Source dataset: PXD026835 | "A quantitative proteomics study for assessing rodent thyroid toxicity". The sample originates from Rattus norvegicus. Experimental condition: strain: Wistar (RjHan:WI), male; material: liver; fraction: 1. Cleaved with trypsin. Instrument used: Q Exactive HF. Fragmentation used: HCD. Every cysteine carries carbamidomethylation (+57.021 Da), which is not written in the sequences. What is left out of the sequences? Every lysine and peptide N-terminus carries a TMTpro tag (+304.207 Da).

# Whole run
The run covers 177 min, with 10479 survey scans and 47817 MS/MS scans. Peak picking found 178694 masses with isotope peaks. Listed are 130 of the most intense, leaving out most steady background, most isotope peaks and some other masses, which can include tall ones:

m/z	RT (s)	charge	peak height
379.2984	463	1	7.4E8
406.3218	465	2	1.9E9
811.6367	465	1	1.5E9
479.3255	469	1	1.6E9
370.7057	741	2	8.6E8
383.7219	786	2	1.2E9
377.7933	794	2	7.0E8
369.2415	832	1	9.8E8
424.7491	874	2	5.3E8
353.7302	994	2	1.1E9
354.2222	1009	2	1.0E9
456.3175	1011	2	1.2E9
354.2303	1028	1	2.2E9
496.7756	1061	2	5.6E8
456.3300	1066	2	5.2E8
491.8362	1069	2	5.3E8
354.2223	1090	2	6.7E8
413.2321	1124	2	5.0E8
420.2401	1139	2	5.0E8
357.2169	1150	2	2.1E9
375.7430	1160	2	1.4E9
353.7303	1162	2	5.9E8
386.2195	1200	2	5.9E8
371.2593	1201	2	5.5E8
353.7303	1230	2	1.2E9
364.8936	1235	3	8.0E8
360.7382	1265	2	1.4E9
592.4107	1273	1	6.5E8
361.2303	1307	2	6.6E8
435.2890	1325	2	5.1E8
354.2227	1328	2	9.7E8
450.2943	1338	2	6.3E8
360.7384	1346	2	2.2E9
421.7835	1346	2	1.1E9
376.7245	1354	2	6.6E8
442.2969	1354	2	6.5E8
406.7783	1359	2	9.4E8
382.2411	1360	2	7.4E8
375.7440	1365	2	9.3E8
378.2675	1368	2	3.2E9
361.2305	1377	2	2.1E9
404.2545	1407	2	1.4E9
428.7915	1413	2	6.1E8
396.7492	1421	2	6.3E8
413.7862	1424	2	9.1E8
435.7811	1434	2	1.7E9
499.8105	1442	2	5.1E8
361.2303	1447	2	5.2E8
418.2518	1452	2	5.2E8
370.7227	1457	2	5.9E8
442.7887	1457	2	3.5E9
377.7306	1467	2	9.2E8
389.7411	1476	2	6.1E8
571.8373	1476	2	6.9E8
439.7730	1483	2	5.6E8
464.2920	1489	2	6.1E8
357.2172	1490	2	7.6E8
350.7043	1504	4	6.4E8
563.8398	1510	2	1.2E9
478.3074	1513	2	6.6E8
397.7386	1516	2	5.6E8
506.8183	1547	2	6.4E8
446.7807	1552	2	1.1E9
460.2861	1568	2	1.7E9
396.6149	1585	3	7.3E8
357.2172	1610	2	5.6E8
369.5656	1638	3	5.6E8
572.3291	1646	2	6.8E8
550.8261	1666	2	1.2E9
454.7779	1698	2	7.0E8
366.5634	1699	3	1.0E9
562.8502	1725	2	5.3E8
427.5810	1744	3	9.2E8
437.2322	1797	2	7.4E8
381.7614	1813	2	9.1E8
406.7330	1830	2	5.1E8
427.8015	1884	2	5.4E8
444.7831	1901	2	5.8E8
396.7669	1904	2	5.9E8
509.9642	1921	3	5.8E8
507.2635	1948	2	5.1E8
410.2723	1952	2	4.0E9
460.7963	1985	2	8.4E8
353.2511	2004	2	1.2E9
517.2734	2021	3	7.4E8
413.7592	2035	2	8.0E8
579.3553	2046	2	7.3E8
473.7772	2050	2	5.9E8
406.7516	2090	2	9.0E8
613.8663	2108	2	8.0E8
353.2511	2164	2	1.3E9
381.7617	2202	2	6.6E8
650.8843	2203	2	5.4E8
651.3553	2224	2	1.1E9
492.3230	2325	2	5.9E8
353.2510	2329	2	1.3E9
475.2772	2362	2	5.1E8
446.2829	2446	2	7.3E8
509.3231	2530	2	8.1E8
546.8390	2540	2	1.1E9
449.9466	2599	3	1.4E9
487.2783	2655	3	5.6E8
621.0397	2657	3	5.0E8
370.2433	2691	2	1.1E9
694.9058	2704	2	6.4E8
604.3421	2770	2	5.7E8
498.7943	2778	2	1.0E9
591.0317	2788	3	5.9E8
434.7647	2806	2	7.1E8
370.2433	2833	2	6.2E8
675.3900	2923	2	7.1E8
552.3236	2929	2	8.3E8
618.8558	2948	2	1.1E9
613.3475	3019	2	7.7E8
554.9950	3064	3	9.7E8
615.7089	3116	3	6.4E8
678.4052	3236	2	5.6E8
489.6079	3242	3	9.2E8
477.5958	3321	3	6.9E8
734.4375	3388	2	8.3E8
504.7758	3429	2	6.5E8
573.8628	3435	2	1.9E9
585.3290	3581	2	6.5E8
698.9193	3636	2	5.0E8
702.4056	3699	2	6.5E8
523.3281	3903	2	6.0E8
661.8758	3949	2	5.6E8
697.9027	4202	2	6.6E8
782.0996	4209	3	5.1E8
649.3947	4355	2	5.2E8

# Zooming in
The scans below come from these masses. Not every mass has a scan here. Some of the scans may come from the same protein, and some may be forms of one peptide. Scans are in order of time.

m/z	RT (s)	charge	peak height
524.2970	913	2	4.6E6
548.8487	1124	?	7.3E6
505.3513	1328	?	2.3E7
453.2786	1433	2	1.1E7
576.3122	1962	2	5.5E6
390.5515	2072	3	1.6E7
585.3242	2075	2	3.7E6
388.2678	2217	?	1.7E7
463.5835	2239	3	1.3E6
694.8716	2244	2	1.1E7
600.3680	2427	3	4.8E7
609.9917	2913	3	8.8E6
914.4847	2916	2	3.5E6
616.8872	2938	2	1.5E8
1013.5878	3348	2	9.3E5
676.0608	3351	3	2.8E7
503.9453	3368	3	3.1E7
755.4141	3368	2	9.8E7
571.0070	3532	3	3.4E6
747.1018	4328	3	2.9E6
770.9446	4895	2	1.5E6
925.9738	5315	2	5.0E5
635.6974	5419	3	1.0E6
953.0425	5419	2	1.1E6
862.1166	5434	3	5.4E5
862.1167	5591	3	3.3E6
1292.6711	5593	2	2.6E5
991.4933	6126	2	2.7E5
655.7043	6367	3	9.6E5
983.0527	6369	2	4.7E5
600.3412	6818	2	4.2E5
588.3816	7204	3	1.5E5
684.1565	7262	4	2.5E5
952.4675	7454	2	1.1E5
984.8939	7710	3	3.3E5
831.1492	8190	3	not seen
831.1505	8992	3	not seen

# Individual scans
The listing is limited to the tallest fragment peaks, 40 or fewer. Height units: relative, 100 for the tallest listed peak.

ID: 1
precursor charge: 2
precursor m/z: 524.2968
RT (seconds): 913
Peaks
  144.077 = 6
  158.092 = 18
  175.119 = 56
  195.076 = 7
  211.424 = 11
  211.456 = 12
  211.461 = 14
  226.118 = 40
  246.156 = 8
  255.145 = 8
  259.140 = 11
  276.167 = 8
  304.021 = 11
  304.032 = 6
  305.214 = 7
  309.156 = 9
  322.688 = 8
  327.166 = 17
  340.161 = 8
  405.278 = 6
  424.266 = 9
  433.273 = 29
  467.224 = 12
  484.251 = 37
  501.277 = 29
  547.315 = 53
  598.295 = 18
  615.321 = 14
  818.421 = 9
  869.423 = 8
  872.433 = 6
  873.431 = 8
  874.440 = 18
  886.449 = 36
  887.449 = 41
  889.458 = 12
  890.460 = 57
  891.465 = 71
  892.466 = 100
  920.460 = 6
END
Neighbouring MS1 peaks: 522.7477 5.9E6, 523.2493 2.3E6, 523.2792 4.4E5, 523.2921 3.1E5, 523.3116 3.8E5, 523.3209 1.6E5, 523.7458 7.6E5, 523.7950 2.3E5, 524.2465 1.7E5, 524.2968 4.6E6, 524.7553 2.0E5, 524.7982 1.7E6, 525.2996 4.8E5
Candidate: QNSAPAR
Match probability: 0.50
Other contenders: anything else 0.50
Source protein: M-phase inducer phosphatase 1 (Cdc25a, P48965), if the peptide is right
Peak annotations: 158.092: y1-NH3 | 175.119: y1 | 246.156: y2 | 305.214: intact tag | 327.166: SAPA internal | 405.278: a1 | 433.273: b1 | 484.251: y5-NH3 | 501.277: y5 | 547.315: b2 | 598.295: y6-NH3 | 615.321: y6

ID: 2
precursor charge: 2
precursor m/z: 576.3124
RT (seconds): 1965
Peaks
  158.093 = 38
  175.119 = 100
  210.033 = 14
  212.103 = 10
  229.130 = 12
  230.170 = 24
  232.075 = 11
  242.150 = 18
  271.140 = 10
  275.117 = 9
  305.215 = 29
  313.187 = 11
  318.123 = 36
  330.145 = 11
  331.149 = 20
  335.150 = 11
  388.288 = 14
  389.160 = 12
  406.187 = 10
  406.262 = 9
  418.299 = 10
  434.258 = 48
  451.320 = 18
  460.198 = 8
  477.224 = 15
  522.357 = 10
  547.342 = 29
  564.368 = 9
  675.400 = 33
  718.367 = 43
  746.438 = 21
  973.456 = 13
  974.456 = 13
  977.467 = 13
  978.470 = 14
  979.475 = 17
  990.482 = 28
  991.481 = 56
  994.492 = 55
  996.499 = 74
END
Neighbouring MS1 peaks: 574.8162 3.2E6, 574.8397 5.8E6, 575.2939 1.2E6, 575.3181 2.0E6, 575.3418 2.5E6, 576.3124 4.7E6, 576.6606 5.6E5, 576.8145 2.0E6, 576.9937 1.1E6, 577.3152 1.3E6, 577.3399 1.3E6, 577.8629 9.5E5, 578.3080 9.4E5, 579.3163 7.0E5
Candidate: ELQAACR
Match probability: 0.99
Source protein: Mitochondrial proton/calcium exchanger protein (Letm1, Q5XIN6) (or a close relative)
Peak annotations: 158.093: y1-NH3 | 175.119: y1 | 232.075: AC internal | 242.150: LQ internal | 271.140: QAA internal | 305.215: intact tag | 313.187: LQA internal | 318.123: y2-NH3 | 335.150: y2 | 389.160: y3-NH3 | 406.187: y3 | 406.262: a1 | 434.258: b1 | 460.198: y4-NH3 | 477.224: y4 | 547.342: b2 | 675.400: b3 | 718.367: y6 | 746.438: b4

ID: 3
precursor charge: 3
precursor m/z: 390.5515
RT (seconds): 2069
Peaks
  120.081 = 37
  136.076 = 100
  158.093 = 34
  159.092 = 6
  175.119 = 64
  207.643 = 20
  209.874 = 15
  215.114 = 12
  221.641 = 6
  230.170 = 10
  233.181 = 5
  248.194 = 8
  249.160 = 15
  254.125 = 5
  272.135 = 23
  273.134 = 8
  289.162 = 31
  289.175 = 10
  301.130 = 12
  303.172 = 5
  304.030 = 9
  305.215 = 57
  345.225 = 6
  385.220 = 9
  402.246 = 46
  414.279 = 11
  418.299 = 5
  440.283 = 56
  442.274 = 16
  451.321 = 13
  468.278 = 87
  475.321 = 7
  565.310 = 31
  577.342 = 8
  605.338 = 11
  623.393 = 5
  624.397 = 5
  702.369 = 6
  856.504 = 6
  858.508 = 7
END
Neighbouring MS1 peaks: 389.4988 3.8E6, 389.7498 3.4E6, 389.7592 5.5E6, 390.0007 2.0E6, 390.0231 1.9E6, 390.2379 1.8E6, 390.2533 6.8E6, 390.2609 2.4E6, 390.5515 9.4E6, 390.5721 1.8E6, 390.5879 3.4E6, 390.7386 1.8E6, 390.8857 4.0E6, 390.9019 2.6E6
Candidate: YHYLGGR
Match probability: 0.99
Source protein: NAD(P)H-hydrate epimerase (Naxe, B0BNM1)
Peak annotations: 136.076: imm. Y | 158.093: y1-NH3 | 175.119: y1 | 215.114: y2-NH3 | 272.135: y3-NH3 | 273.134: HY-CO internal | 289.162: y3 | 301.130: HY internal | 303.172: b2++ | 305.215: intact tag | 385.220: y4-NH3 | 402.246: y4 | 440.283: a1 | 468.278: b1 | 565.310: y5 | 577.342: a2 | 605.338: b2 | 702.369: y6

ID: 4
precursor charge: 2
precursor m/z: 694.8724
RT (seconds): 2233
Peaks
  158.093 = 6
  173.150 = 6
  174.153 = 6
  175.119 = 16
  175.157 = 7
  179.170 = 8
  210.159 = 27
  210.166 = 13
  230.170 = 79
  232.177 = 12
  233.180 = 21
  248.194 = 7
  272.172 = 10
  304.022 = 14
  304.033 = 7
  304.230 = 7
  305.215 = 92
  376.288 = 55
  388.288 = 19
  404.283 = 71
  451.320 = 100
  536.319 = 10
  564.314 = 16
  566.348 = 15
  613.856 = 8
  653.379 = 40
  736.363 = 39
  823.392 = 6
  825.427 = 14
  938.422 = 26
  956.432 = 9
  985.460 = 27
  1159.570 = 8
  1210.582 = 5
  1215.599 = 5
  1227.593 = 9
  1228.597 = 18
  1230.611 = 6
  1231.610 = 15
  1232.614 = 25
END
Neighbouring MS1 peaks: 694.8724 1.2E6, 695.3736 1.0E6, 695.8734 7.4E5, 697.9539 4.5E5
Candidate: VCGDSDK
Match probability: 0.99
Source protein: T-complex protein 1 subunit zeta (Cct6a, F7ELS2)
Peak annotations: 305.215: intact tag | 376.288: a1 | 404.283: b1 | 451.320: y1 | 536.319: a2 | 564.314: b2 | 566.348: y2 | 653.379: y3 | 736.363: b4 | 823.392: b5 | 825.427: y5 | 938.422: b6 | 985.460: y6

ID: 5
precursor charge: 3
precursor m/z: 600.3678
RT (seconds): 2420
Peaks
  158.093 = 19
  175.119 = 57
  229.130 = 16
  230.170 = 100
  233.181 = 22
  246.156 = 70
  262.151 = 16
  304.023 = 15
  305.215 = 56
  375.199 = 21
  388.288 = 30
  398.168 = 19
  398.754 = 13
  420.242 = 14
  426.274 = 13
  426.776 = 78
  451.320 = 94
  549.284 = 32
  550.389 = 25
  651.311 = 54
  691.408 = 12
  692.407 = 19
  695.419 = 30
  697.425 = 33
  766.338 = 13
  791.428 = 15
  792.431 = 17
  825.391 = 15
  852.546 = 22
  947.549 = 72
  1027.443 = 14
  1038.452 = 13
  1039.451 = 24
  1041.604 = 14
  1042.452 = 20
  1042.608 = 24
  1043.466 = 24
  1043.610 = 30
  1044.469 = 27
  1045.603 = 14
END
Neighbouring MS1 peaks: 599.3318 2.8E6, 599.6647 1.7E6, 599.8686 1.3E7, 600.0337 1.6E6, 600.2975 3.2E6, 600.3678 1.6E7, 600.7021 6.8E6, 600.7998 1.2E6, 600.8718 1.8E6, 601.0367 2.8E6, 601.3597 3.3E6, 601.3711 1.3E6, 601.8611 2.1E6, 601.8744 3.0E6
Candidate: KDPGNEVK
Match probability: 0.90
Source protein: Enoyl-CoA delta isomerase 2 (Eci2, Q5XIC0)
Peak annotations: 305.215: intact tag | 398.168: PGNE internal | 426.776: b2++ | 451.320: y1 | 550.389: y2 | 852.546: b2 | 947.549: y6

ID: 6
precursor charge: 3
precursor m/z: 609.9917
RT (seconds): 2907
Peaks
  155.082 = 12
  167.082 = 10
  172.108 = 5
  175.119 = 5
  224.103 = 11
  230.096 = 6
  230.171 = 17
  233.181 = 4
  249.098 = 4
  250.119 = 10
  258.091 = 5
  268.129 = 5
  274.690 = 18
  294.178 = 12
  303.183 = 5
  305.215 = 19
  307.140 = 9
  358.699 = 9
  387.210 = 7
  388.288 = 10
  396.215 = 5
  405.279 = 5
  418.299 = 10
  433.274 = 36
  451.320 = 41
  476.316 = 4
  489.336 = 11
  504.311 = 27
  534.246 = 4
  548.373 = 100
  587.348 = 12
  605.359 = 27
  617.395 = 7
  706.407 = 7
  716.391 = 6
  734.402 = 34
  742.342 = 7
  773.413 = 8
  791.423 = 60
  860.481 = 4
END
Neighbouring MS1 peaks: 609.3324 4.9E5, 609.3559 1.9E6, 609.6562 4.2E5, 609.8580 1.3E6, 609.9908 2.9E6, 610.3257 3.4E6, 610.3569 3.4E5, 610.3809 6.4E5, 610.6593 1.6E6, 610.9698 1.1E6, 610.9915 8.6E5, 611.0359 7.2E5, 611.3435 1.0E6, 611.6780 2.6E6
Candidate: QATEGPCTMPK
Match probability: 0.99
Source protein: Enoyl-CoA delta isomerase 2 (Eci2, Q5XIC0)
Peak annotations: 155.082: GP internal | 230.096: PC-CO internal | 258.091: PC internal | 274.690: y2++ | 305.215: intact tag | 405.279: a1 | 433.274: b1 | 451.320: y1 | 476.316: a2 | 504.311: b2 | 548.373: y2 | 587.348: b3-H2O | 605.359: b3 | 706.407: a4 | 716.391: b4-H2O | 734.402: b4 | 773.413: b5-H2O | 791.423: b5

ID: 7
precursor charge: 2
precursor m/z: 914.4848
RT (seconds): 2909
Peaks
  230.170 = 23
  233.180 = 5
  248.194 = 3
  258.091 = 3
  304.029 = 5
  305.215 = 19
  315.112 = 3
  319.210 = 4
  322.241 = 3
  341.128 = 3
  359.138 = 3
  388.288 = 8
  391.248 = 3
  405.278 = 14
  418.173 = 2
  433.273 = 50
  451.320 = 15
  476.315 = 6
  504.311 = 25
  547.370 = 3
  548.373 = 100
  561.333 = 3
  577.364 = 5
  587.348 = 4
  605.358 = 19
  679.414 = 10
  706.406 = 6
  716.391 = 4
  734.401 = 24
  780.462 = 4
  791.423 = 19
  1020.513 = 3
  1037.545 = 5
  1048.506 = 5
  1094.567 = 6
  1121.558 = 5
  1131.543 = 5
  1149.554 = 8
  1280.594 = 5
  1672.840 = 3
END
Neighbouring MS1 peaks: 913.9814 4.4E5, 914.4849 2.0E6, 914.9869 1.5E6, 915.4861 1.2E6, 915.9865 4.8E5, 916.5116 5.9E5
Same neutral mass as scan 6, at another charge and at about the same time. The peaks in common include that scan's b1, b2, b3, b4, b5, y1 and y2.
Candidate: QATEGPCTMPK
Match probability: 0.99
Source protein: Enoyl-CoA delta isomerase 2 (Eci2, Q5XIC0)
Peak annotations: 258.091: PC internal | 305.215: intact tag | 315.112: GPC internal | 341.128: PCT-H2O internal | 359.138: PCT internal | 405.278: a1 | 433.273: b1 | 451.320: y1 | 476.315: a2 | 504.311: b2 | 548.373: y2 | 577.364: a3 | 587.348: b3-H2O | 605.358: b3 | 679.414: y3 | 706.406: a4 | 716.391: b4-H2O | 734.401: b4 | 780.462: y4 | 791.423: b5 | 1020.513: y6-NH3 | 1037.545: y6 | 1048.506: b7 | 1094.567: y7 | 1121.558: a8 | 1131.543: b8-H2O | 1149.554: b8 | 1280.594: b9

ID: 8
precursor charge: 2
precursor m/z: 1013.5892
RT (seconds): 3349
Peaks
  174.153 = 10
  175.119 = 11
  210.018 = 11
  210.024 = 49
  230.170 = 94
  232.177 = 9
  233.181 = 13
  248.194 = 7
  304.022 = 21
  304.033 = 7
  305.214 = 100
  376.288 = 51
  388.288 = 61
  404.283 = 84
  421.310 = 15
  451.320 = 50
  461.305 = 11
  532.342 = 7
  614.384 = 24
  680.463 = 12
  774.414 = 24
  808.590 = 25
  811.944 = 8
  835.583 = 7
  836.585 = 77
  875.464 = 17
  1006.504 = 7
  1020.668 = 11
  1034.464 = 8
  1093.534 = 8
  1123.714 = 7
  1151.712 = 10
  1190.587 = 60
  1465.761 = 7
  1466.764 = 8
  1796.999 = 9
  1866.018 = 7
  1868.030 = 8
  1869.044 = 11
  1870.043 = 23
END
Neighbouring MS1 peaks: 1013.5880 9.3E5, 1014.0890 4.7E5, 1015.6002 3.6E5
Candidate: VKPSMTCYK
Match probability: 0.99
Source protein: Methylmalonate-semialdehyde/malonate-semialdehyde dehydrogenase [acylating], mitochondrial (Aldh6a1, Q02253)
Peak annotations: 305.214: intact tag | 376.288: a1 | 404.283: b1 | 451.320: y1 | 614.384: y2 | 774.414: y3 | 808.590: a2 | 811.944: y8++ | 836.585: b2 | 875.464: y4 | 1006.504: y5 | 1020.668: b4 | 1093.534: y6 | 1123.714: a5 | 1151.712: b5 | 1190.587: y7

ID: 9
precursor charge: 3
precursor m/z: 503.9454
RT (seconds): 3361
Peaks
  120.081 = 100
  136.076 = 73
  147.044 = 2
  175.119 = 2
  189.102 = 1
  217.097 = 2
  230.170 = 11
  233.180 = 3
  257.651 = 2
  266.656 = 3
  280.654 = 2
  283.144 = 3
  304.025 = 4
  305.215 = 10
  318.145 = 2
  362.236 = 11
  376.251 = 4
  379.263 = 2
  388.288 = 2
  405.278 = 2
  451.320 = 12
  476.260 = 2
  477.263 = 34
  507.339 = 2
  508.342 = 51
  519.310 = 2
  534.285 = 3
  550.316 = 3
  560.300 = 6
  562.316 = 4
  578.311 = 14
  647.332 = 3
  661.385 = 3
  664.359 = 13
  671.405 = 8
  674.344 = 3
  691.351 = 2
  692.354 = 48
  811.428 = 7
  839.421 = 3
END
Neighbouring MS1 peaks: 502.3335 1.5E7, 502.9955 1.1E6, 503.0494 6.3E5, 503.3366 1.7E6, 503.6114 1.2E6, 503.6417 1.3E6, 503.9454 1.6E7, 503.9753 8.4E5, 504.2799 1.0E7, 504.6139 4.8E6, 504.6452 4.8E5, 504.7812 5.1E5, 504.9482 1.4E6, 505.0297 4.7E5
Candidate: GDTNFYGK
Match probability: 0.99
Source protein: Methylmalonate-semialdehyde/malonate-semialdehyde dehydrogenase [acylating], mitochondrial (Aldh6a1, Q02253)
Peak annotations: 120.081: imm. F | 136.076: imm. Y | 305.215: intact tag | 362.236: b1 | 451.320: y1 | 477.263: b2 | 508.342: y2 | 550.316: a3 | 560.300: b3-H2O | 578.311: b3 | 664.359: a4 | 671.405: y3 | 674.344: b4-H2O | 692.354: b4 | 811.428: a5 | 839.421: b5

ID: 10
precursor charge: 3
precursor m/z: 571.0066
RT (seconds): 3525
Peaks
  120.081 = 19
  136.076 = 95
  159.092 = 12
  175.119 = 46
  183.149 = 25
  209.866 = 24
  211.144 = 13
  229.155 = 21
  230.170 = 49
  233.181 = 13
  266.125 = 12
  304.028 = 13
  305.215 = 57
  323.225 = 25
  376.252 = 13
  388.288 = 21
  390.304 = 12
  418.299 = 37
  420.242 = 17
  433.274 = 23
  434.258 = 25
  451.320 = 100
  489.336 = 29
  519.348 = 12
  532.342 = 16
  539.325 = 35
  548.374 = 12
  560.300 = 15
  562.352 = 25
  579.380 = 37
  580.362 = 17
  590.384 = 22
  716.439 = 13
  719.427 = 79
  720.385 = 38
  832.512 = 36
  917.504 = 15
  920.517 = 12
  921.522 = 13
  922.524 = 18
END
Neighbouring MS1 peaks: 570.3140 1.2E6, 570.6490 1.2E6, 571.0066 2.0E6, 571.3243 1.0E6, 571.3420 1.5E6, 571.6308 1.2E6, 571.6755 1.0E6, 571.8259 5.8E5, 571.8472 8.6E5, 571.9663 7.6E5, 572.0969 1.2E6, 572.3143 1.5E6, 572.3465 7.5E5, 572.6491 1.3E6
Candidate: LATELYHQK
Match probability: 0.99
Source protein: Glutamine--fructose-6-phosphate aminotransferase [isomerizing] 1 (Gfpt1, P82808)
Peak annotations: 136.076: imm. Y | 266.125: HQ internal | 305.215: intact tag | 390.304: a1 | 418.299: b1 | 451.320: y1 | 489.336: b2 | 562.352: y2-NH3 | 579.380: y2 | 590.384: b3 | 716.439: y3 | 719.427: b4 | 832.512: b5

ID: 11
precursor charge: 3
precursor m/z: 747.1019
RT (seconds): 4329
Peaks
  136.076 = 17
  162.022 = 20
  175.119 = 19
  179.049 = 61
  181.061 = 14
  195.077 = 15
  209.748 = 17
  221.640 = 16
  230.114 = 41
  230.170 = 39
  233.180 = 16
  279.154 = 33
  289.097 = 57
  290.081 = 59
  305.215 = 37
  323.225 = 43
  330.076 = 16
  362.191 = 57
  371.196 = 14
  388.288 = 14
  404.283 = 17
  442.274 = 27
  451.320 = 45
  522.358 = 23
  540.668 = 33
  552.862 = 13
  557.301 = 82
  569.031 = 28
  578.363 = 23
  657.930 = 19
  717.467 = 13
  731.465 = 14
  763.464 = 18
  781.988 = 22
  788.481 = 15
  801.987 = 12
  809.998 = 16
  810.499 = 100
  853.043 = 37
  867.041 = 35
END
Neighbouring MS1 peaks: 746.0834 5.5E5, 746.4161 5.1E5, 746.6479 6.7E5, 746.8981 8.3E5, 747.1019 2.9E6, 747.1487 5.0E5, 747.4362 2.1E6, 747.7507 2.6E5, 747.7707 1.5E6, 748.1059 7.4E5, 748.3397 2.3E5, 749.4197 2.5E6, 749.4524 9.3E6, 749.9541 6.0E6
Candidate: RPNKPLFTGLVTQC
Match probability: 0.99
Source protein: NAD(P)H-hydrate epimerase (Naxe, B0BNM1)
Peak annotations: 179.049: y1 | 289.097: y2-H2O | 290.081: y2-NH3 | 305.215: intact tag | 552.862: b4++ | 657.930: b6++ | 731.465: b7++ | 781.988: b8++ | 801.987: b9-NH3++ | 810.499: b9++ | 867.041: b10++

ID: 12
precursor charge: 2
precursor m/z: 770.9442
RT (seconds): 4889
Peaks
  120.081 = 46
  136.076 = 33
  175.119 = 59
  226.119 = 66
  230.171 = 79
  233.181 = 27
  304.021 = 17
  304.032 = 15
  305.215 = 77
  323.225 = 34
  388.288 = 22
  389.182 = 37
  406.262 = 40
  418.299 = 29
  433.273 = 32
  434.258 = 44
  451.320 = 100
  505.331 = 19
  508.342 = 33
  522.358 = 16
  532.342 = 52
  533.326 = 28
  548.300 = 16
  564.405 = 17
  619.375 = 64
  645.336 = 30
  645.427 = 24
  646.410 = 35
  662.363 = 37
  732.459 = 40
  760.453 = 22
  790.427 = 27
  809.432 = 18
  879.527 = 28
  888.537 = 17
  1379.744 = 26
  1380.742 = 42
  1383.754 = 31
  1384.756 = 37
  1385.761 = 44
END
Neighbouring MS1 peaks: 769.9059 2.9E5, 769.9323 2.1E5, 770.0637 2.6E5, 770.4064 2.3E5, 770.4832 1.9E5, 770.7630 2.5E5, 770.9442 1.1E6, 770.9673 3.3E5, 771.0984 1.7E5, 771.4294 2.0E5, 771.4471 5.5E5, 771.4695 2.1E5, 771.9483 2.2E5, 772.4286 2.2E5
Candidate: TVNLFPQYVR
Match probability: 0.99
Source protein: Secernin 3 (Scrn3, A0A0G2K189)
Peak annotations: 120.081: imm. F | 136.076: imm. Y | 175.119: y1 | 305.215: intact tag | 389.182: PQY internal | 406.262: b1 | 505.331: b2 | 619.375: b3 | 645.336: y5-NH3 | 662.363: y5 | 732.459: b4 | 809.432: y6 | 879.527: b5

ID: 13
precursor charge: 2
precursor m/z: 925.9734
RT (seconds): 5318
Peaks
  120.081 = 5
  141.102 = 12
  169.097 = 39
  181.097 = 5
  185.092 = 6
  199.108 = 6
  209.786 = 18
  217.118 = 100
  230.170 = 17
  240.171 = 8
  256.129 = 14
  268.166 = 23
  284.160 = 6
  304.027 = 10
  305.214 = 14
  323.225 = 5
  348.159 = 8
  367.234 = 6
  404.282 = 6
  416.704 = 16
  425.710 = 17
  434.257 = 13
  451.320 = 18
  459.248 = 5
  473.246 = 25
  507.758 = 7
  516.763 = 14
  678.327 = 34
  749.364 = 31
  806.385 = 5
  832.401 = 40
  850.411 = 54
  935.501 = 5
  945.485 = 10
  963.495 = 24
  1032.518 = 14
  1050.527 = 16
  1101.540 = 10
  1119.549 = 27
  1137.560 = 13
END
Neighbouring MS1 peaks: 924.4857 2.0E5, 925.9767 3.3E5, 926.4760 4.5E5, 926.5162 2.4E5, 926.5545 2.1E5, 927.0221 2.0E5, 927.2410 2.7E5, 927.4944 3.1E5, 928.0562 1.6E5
Candidate: EEDATLSSPAVVMPT
Match probability: 0.99
Source protein: Methylmalonate-semialdehyde/malonate-semialdehyde dehydrogenase [acylating], mitochondrial (Aldh6a1, Q02253)
Peak annotations: 141.102: PA-CO internal | 169.097: PA internal | 185.092: SP internal | 199.108: y2-H2O | 217.118: y2 | 256.129: SPA internal | 268.166: PAV internal | 305.214: intact tag | 348.159: y3 | 367.234: PAVV internal | 434.257: b1 | 678.327: b3 | 749.364: b4 | 832.401: b5-H2O | 850.411: b5 | 935.501: a6 | 945.485: b6-H2O | 963.495: b6 | 1032.518: b7-H2O | 1050.527: b7 | 1119.549: b8-H2O | 1137.560: b8

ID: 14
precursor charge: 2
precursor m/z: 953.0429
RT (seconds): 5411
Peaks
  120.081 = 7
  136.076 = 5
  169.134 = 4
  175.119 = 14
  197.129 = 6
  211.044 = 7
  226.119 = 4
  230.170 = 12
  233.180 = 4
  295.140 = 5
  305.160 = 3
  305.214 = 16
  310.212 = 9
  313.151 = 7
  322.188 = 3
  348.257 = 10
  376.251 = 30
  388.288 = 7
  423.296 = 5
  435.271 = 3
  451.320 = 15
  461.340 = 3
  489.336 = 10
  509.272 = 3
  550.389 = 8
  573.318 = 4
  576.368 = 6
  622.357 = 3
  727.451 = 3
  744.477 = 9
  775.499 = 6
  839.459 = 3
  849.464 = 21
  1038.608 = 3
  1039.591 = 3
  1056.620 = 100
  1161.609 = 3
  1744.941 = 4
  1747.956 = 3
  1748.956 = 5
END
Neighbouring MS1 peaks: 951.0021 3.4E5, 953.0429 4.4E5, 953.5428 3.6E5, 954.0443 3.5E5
Candidate: ALSTGDPSQPVLLFR
Match probability: 0.99
Source protein: Inosine triphosphate pyrophosphatase (Itpa, D3ZW55)
Peak annotations: 120.081: imm. F | 169.134: PV-CO internal | 175.119: y1 | 197.129: PV internal | 226.119: QP internal | 295.140: PSQ-H2O internal | 305.160: y2-NH3 | 305.214: intact tag | 310.212: PVL internal | 313.151: PSQ internal | 322.188: y2 | 348.257: a1 | 376.251: b1 | 423.296: PVLL internal | 435.271: y3 | 461.340: a2 | 489.336: b2 | 509.272: PSQPV internal | 576.368: b3 | 622.357: PSQPVL internal | 727.451: y6-NH3 | 744.477: y6 | 849.464: b6 | 1038.608: y9-H2O | 1039.591: y9-NH3 | 1056.620: y9 | 1161.609: b9

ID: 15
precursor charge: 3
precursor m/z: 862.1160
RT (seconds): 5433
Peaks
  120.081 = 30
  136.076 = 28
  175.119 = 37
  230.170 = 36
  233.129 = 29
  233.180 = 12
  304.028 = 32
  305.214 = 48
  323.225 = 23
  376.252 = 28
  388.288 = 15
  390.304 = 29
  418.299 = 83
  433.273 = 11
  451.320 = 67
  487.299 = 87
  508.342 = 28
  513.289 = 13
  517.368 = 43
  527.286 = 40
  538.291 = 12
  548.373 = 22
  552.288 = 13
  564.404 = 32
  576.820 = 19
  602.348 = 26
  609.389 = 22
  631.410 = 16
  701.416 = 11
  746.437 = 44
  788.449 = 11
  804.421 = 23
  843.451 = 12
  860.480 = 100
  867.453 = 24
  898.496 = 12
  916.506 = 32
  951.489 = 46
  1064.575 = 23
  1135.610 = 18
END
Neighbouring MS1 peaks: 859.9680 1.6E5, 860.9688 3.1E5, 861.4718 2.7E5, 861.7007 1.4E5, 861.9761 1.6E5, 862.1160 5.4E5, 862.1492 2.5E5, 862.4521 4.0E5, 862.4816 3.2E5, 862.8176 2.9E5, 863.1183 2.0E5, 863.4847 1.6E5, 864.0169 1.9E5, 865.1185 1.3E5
Candidate: IVNDNPYGNGTAIFTTN[Deamidated]GAIAR
Match probability: 0.98
Source protein: Methylmalonate-semialdehyde/malonate-semialdehyde dehydrogenase [acylating], mitochondrial (Aldh6a1, Q02253)
Peak annotations: 120.081: imm. F | 136.076: imm. Y | 175.119: y1 | 305.214: intact tag | 390.304: a1 | 418.299: b1 | 487.299: y5 | 517.368: b2 | 631.410: b3 | 746.437: b4 | 804.421: y8 | 843.451: b5-NH3 | 860.480: b5 | 951.489: y9 | 1064.575: y10 | 1135.610: y11

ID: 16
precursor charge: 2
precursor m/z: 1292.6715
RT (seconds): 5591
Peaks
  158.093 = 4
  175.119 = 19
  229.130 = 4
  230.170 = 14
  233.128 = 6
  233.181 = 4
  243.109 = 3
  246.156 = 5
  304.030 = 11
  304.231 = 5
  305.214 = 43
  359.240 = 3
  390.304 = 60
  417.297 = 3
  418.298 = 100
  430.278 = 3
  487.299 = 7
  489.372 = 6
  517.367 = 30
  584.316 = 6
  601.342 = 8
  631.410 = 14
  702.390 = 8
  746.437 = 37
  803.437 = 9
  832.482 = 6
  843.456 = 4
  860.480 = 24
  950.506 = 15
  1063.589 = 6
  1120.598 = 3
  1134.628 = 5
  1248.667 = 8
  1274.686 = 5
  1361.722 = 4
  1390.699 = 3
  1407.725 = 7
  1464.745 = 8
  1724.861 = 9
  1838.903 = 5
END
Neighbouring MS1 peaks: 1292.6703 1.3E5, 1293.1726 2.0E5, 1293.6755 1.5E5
The same neutral mass as scan 15, in a different charge state, but 3 min later. A modification may sit on another residue here, which would move the fragments between the two sites. The peaks in common include that scan's b1, b2, b3, b4, b5, y1 and y5.
Candidate: IVNDNPYGN[Deamidated]GTAIFTTNGAIAR
Match probability: 0.95
Source protein: Methylmalonate-semialdehyde/malonate-semialdehyde dehydrogenase [acylating], mitochondrial (Aldh6a1, Q02253)
Peak annotations: 158.093: y1-NH3 | 175.119: y1 | 229.130: y2-NH3 | 243.109: NGA internal | 246.156: y2 | 305.214: intact tag | 359.240: y3 | 390.304: a1 | 418.298: b1 | 430.278: y4 | 487.299: y5 | 489.372: a2 | 517.367: b2 | 584.316: y6-NH3 | 601.342: y6 | 631.410: b3 | 702.390: y7 | 746.437: b4 | 803.437: y8 | 832.482: a5 | 843.456: b5-NH3 | 860.480: b5 | 950.506: y9 | 1063.589: y10 | 1120.598: b7 | 1134.628: y11 | 1274.686: y13-H2O | 1390.699: y14-NH3 | 1407.725: y14 | 1464.745: y15 | 1724.861: y17 | 1838.903: y18

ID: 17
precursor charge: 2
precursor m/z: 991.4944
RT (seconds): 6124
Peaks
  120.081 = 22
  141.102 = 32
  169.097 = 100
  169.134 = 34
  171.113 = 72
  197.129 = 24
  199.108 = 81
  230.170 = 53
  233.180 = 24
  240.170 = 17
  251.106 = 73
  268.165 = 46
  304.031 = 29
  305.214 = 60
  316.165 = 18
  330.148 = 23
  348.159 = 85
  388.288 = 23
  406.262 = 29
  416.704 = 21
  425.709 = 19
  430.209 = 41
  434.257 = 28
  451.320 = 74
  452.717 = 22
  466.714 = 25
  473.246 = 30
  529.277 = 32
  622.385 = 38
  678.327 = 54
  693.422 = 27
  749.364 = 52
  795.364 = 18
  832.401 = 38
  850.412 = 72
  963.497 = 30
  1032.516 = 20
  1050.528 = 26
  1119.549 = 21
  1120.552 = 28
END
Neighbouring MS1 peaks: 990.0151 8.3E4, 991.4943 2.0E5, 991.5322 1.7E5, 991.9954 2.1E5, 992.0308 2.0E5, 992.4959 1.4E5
Relative to scan 13, this peptide measures about 131.04 Da heavier. Shared peaks include scan 13's b1, b3, b4, b5, b6 and b7. Moved by the same mass: that scan's y2 to 348.159 (y3 here).
Candidate: EEDATLSSPAVVMPTM
Match probability: 0.99
Source protein: Methylmalonate-semialdehyde/malonate-semialdehyde dehydrogenase [acylating], mitochondrial (Aldh6a1, Q02253)
Peak annotations: 251.106: y2 | 268.165: PAV internal | 305.214: intact tag | 330.148: y3-H2O | 348.159: y3 | 406.262: a1 | 434.257: b1 | 678.327: b3 | 749.364: b4 | 832.401: b5-H2O | 850.412: b5 | 963.497: b6 | 1032.516: b7-H2O | 1050.528: b7 | 1119.549: b8-H2O | 1120.552: b8-H2O isotope

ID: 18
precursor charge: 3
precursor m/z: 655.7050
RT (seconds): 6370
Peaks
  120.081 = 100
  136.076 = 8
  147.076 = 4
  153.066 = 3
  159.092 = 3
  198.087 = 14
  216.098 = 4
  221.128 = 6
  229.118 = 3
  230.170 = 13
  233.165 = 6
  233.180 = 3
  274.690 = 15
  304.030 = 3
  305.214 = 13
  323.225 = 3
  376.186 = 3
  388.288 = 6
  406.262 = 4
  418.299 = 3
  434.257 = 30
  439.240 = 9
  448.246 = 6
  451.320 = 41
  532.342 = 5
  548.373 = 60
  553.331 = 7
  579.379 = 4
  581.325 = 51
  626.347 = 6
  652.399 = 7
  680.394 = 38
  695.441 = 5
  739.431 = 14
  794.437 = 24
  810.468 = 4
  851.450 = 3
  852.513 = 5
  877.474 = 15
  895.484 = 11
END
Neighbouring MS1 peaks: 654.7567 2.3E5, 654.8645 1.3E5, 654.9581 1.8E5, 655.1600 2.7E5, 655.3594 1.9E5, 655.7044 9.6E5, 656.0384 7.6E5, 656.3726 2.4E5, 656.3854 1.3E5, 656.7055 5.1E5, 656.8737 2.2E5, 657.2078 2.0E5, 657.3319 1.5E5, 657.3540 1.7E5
Candidate: EFVNTFIDFPK
Match probability: 0.99
Source protein: Enoyl-CoA delta isomerase 2 (Eci2, Q5XIC0)
Peak annotations: 120.081: imm. F | 198.087: NT-H2O internal | 216.098: NT internal | 229.118: ID internal | 274.690: y2++ | 305.214: intact tag | 376.186: FID internal | 406.262: a1 | 434.257: b1 | 451.320: y1 | 548.373: y2 | 553.331: a2 | 581.325: b2 | 652.399: a3 | 680.394: b3 | 695.441: y3 | 794.437: b4 | 810.468: y4 | 877.474: b5-H2O | 895.484: b5

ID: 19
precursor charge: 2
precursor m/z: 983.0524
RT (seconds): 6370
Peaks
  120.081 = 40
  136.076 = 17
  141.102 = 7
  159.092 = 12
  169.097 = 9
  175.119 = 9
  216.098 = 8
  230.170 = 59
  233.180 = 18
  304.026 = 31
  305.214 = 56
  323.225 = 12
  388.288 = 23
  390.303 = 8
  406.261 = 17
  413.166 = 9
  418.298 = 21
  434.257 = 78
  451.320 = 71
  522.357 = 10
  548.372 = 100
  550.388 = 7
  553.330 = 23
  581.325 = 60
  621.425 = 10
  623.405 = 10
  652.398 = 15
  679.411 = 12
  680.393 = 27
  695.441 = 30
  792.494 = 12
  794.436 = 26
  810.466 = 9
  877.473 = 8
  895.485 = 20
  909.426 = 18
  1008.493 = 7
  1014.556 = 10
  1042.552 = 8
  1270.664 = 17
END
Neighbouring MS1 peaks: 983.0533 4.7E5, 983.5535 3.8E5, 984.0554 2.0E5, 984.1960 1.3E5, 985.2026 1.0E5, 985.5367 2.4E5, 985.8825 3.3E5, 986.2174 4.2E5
The same neutral mass as scan 18, at another charge and at about the same time. Shared peaks include that scan's b2, b3, b4, b5, y1, y2, y3 and y4.
Candidate: EFVNTFIDFPK
Match probability: 0.99
Source protein: Enoyl-CoA delta isomerase 2 (Eci2, Q5XIC0)
Peak annotations: 120.081: imm. F | 216.098: NT internal | 305.214: intact tag | 406.261: a1 | 434.257: b1 | 451.320: y1 | 548.372: y2 | 553.330: a2 | 581.325: b2 | 652.398: a3 | 680.393: b3 | 695.441: y3 | 794.436: b4 | 810.466: y4 | 877.473: b5-H2O | 895.485: b5 | 1014.556: a6 | 1042.552: b6 | 1270.664: b8

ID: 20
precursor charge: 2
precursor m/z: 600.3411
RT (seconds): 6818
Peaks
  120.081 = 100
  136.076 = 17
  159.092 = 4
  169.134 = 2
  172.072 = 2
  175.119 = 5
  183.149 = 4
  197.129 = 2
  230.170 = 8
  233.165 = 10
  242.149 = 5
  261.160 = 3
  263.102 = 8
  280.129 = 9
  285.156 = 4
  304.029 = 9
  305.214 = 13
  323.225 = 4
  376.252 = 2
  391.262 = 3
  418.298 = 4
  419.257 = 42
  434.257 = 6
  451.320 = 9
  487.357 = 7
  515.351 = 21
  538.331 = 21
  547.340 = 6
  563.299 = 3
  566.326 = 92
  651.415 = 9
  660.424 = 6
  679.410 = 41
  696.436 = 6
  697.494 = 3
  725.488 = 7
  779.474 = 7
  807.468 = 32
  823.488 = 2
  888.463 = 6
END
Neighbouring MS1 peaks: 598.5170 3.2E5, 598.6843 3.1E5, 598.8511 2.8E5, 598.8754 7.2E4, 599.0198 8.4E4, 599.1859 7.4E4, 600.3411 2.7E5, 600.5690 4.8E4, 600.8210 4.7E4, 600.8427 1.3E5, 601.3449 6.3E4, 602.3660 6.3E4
Candidate: NFLQLFN
Match probability: 0.90
Source protein: ATP-binding cassette, subfamily G (WHITE), member 3 (Gbp6, A0A8I6A6V0)
Peak annotations: 120.081: imm. F | 233.165: FL-CO internal | 242.149: LQ internal | 261.160: FL internal | 263.102: y2-NH3 | 280.129: y2 | 305.214: intact tag | 391.262: a1 | 419.257: b1 | 538.331: a2 | 566.326: b2 | 651.415: a3 | 679.410: b3 | 779.474: a4 | 807.468: b4

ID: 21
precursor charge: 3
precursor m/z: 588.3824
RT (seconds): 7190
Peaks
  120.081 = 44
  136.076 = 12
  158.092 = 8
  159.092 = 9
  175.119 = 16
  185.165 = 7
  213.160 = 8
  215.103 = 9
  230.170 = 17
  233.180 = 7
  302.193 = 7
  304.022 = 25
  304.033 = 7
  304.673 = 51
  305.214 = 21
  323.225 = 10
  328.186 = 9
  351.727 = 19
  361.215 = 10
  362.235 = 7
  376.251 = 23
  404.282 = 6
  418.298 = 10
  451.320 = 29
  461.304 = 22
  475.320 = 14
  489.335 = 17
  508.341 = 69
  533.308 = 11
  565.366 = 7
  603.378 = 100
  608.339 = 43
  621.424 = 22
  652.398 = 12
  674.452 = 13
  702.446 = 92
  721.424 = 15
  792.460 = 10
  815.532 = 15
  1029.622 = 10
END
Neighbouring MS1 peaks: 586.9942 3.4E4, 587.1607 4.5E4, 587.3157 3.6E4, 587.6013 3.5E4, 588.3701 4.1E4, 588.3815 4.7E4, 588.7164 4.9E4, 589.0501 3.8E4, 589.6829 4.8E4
Candidate: ALNVIVDLLGK
Match probability: 0.99
Source protein: Secernin 3 (Scrn3, A0A0G2K189)
Peak annotations: 185.165: VI-CO internal | 213.160: VI internal | 215.103: VD internal | 305.214: intact tag | 328.186: IVD internal | 376.251: b1 | 451.320: y1 | 489.335: b2 | 508.341: y2 | 603.378: b3 | 621.424: y3 | 674.452: a4 | 702.446: b4 | 815.532: b5 | 1029.622: b7

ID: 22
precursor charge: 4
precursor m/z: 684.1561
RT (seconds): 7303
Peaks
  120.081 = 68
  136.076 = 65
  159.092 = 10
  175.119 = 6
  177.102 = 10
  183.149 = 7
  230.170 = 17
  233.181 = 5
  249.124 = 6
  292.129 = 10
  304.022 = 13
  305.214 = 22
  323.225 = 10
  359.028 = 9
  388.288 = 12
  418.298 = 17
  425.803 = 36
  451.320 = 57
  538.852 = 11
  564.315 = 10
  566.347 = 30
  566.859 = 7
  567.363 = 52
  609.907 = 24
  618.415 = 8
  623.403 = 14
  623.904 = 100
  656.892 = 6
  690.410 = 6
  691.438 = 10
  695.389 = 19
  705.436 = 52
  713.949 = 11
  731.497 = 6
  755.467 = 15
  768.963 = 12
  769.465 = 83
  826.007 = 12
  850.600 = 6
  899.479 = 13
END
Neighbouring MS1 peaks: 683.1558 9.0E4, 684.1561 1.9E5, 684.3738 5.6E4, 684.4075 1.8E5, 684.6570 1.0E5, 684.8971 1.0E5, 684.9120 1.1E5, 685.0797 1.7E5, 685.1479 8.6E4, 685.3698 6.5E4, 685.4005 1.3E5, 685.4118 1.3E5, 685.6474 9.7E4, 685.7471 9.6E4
Candidate: LKPEGLYQLLAGFEDK
Match probability: 0.99
Source protein: Inosine triphosphate pyrophosphatase (Itpa, D3ZW55)
Peak annotations: 120.081: imm. F | 136.076: imm. Y | 292.129: YQ internal | 305.214: intact tag | 418.298: b1 | 425.803: b2++ | 451.320: y1 | 538.852: b4++ | 566.347: y2 | 567.363: b5++ | 623.904: b6++ | 695.389: y3 | 705.436: b7++ | 769.465: b8++ | 826.007: b9++ | 850.600: b2 | 899.479: y5

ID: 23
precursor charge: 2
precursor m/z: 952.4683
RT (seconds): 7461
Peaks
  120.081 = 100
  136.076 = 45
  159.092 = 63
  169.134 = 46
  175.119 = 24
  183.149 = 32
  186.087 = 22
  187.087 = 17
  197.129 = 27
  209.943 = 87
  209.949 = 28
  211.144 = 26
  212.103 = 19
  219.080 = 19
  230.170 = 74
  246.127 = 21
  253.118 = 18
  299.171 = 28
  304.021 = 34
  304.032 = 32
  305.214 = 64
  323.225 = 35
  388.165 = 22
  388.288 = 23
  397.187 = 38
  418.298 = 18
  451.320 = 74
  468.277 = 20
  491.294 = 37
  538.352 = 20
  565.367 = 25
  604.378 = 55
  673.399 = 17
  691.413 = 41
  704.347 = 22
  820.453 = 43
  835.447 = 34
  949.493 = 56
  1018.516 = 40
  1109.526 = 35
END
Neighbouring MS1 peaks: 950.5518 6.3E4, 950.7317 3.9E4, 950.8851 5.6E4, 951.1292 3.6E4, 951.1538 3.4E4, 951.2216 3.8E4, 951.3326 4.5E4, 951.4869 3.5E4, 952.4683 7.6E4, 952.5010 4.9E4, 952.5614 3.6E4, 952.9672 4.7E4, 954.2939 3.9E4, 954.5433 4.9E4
Candidate: WLSEECINAIMSF
Match probability: 0.99
Source protein: Enoyl-CoA delta isomerase 2 (Eci2, Q5XIC0)
Peak annotations: 120.081: imm. F | 159.092: imm. W | 253.118: y2 | 299.171: INA internal | 305.214: intact tag | 388.165: CIN internal | 491.294: b1 | 604.378: b2 | 673.399: b3-H2O | 691.413: b3 | 820.453: b4 | 949.493: b5 | 1109.526: b6

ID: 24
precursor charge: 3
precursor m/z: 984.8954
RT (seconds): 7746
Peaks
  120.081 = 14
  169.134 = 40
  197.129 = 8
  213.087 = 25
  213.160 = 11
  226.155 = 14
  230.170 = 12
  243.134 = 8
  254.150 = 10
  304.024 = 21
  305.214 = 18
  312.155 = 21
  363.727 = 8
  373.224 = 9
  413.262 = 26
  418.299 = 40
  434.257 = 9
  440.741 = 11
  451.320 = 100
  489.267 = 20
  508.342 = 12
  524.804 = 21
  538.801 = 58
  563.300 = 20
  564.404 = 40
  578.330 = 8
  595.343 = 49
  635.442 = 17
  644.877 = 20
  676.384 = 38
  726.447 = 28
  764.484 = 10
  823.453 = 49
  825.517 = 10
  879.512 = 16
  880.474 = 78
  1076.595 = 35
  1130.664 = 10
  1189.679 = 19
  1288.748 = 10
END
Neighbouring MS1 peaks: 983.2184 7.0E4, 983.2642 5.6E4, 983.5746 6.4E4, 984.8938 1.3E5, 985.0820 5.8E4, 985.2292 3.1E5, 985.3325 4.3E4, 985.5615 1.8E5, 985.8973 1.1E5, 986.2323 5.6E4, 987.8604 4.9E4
Candidate: EEIFGPVLVVLETETLDEAIK
Match probability: 0.99
Source protein: Methylmalonate-semialdehyde/malonate-semialdehyde dehydrogenase [acylating], mitochondrial (Aldh6a1, Q02253)
Peak annotations: 120.081: imm. F | 169.134: PV-CO internal | 197.129: PV internal | 213.160: VL internal | 243.134: EI internal | 254.150: GPV internal | 305.214: intact tag | 434.257: b1 | 451.320: y1 | 563.300: b2 | 564.404: y2 | 635.442: y3 | 676.384: b3 | 764.484: y4 | 823.453: b4 | 879.512: y5 | 880.474: b5 | 1076.595: b7 | 1189.679: b8 | 1288.748: b9

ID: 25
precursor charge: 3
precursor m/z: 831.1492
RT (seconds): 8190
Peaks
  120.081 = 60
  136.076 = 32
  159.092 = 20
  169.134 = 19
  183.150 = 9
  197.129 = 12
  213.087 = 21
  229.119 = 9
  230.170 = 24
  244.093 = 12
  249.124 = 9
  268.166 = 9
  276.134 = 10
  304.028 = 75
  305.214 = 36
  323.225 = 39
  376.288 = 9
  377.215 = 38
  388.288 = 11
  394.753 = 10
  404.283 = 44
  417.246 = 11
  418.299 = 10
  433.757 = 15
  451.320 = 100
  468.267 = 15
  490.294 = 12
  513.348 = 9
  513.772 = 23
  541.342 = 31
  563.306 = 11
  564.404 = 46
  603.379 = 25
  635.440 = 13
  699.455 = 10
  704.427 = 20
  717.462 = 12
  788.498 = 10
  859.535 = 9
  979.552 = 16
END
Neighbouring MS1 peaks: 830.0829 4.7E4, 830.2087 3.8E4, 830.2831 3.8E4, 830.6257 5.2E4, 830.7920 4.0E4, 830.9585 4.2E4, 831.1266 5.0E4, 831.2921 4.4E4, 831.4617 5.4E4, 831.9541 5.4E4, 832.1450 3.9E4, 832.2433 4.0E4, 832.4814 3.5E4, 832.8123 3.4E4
Candidate: NAITFQMYQDIILALK isolated at M+1
Match probability: 0.90
Source protein: Enoyl-CoA delta isomerase 2 (Eci2, Q5XIC0)
Peak annotations: 120.081: imm. F | 136.076: imm. Y | 305.214: intact tag | 451.320: y1 | 490.294: b2 | 564.404: y2 | 603.379: b3 | 635.440: y3 | 704.427: b4 | 979.552: b6

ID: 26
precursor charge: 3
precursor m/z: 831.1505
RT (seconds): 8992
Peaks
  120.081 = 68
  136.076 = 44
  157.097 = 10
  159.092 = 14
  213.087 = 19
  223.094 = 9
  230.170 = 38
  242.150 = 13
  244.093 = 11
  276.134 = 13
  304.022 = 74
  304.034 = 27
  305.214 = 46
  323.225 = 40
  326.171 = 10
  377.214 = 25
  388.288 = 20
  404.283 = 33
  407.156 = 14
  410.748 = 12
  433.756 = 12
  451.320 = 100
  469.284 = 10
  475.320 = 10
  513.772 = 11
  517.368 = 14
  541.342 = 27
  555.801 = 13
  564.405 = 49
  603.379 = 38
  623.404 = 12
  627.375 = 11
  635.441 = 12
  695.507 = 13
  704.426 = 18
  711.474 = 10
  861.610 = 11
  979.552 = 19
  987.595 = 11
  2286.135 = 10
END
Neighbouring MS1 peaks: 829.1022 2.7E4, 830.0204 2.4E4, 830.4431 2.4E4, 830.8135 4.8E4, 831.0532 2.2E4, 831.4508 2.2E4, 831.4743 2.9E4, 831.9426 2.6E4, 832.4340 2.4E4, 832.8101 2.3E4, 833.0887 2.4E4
Candidate: NAITFQMYQDIILALK isolated at M+1
Match probability: 0.90
Source protein: Enoyl-CoA delta isomerase 2 (Eci2, Q5XIC0)
Peak annotations: 120.081: imm. F | 136.076: imm. Y | 305.214: intact tag | 407.156: YQD internal | 451.320: y1 | 564.405: y2 | 603.379: b3 | 635.441: y3 | 704.426: b4 | 861.610: y5 | 979.552: b6

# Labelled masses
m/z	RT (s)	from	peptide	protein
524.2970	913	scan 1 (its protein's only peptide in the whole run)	QNSAPAR (uncertain)	Cdc25a, if the peptide is right (rests on one peptide)
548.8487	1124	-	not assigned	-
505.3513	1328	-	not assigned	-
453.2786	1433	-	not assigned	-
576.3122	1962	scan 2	ELQAACR	Letm1 (or a close relative)
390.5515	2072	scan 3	YHYLGGR	Naxe
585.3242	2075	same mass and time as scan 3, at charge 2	YHYLGGR	Naxe
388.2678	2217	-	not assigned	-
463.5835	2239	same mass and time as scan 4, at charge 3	VCGDSDK	Cct6a
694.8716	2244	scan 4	VCGDSDK	Cct6a
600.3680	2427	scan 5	KDPGNEVK	Eci2
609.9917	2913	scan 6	QATEGPCTMPK	Eci2
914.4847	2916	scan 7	QATEGPCTMPK	Eci2
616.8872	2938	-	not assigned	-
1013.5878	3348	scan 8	VKPSMTCYK	Aldh6a1
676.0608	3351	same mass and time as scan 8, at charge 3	VKPSMTCYK	Aldh6a1
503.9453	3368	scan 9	GDTNFYGK	Aldh6a1
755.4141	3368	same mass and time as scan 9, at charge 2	GDTNFYGK	Aldh6a1
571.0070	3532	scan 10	LATELYHQK	Gfpt1
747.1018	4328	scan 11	RPNKPLFTGLVTQC	Naxe
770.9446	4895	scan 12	TVNLFPQYVR	Scrn3
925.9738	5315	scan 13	EEDATLSSPAVVMPT	Aldh6a1
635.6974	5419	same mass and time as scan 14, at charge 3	ALSTGDPSQPVLLFR	Itpa
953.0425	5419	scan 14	ALSTGDPSQPVLLFR	Itpa
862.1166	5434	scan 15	IVNDNPYGNGTAIFTTN[Deamidated]GAIAR	Aldh6a1
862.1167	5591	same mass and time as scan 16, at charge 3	IVNDNPYGN[Deamidated]GTAIFTTNGAIAR	Aldh6a1
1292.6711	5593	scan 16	IVNDNPYGN[Deamidated]GTAIFTTNGAIAR	Aldh6a1
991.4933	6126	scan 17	EEDATLSSPAVVMPTM	Aldh6a1
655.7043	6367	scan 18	EFVNTFIDFPK	Eci2
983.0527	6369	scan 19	EFVNTFIDFPK	Eci2
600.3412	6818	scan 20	NFLQLFN	Gbp6
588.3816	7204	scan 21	ALNVIVDLLGK	Scrn3
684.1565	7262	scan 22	LKPEGLYQLLAGFEDK	Itpa
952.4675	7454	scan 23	WLSEECINAIMSF	Eci2
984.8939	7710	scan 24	EEIFGPVLVVLETETLDEAIK	Aldh6a1
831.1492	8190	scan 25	NAITFQMYQDIILALK isolated at M+1	Eci2
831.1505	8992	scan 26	NAITFQMYQDIILALK isolated at M+1	Eci2

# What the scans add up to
- Scans 3 and 11: 2 peptides of NAD(P)H-hydrate epimerase (Naxe, B0BNM1). These scans cover residues 139-152 and 249-255 of its 282 residues.
- Scans 5, 6, 7, 18, 19, 23, 25 and 26: 5 peptides of Enoyl-CoA delta isomerase 2 (Eci2, Q5XIC0). These scans cover residues 53-60, 69-79, 160-175, 223-233 and 372-384 of its 391 residues.
- Scans 8, 9, 13, 15, 16, 17 and 24: 6 peptides of Methylmalonate-semialdehyde/malonate-semialdehyde dehydrogenase [acylating], mitochondrial (Aldh6a1, Q02253). These scans cover residues 407-458, 493-500 and 518-533 of its 535 residues.
- Scans 12 and 21: 2 peptides of Secernin 3 (Scrn3, A0A0G2K189). These scans cover residues 126-136 and 397-406 of its 418 residues.
- Scans 14 and 22: 2 peptides of Inosine triphosphate pyrophosphatase (Itpa, D3ZW55). These scans cover residues 95-110 and 119-133 of its 198 residues.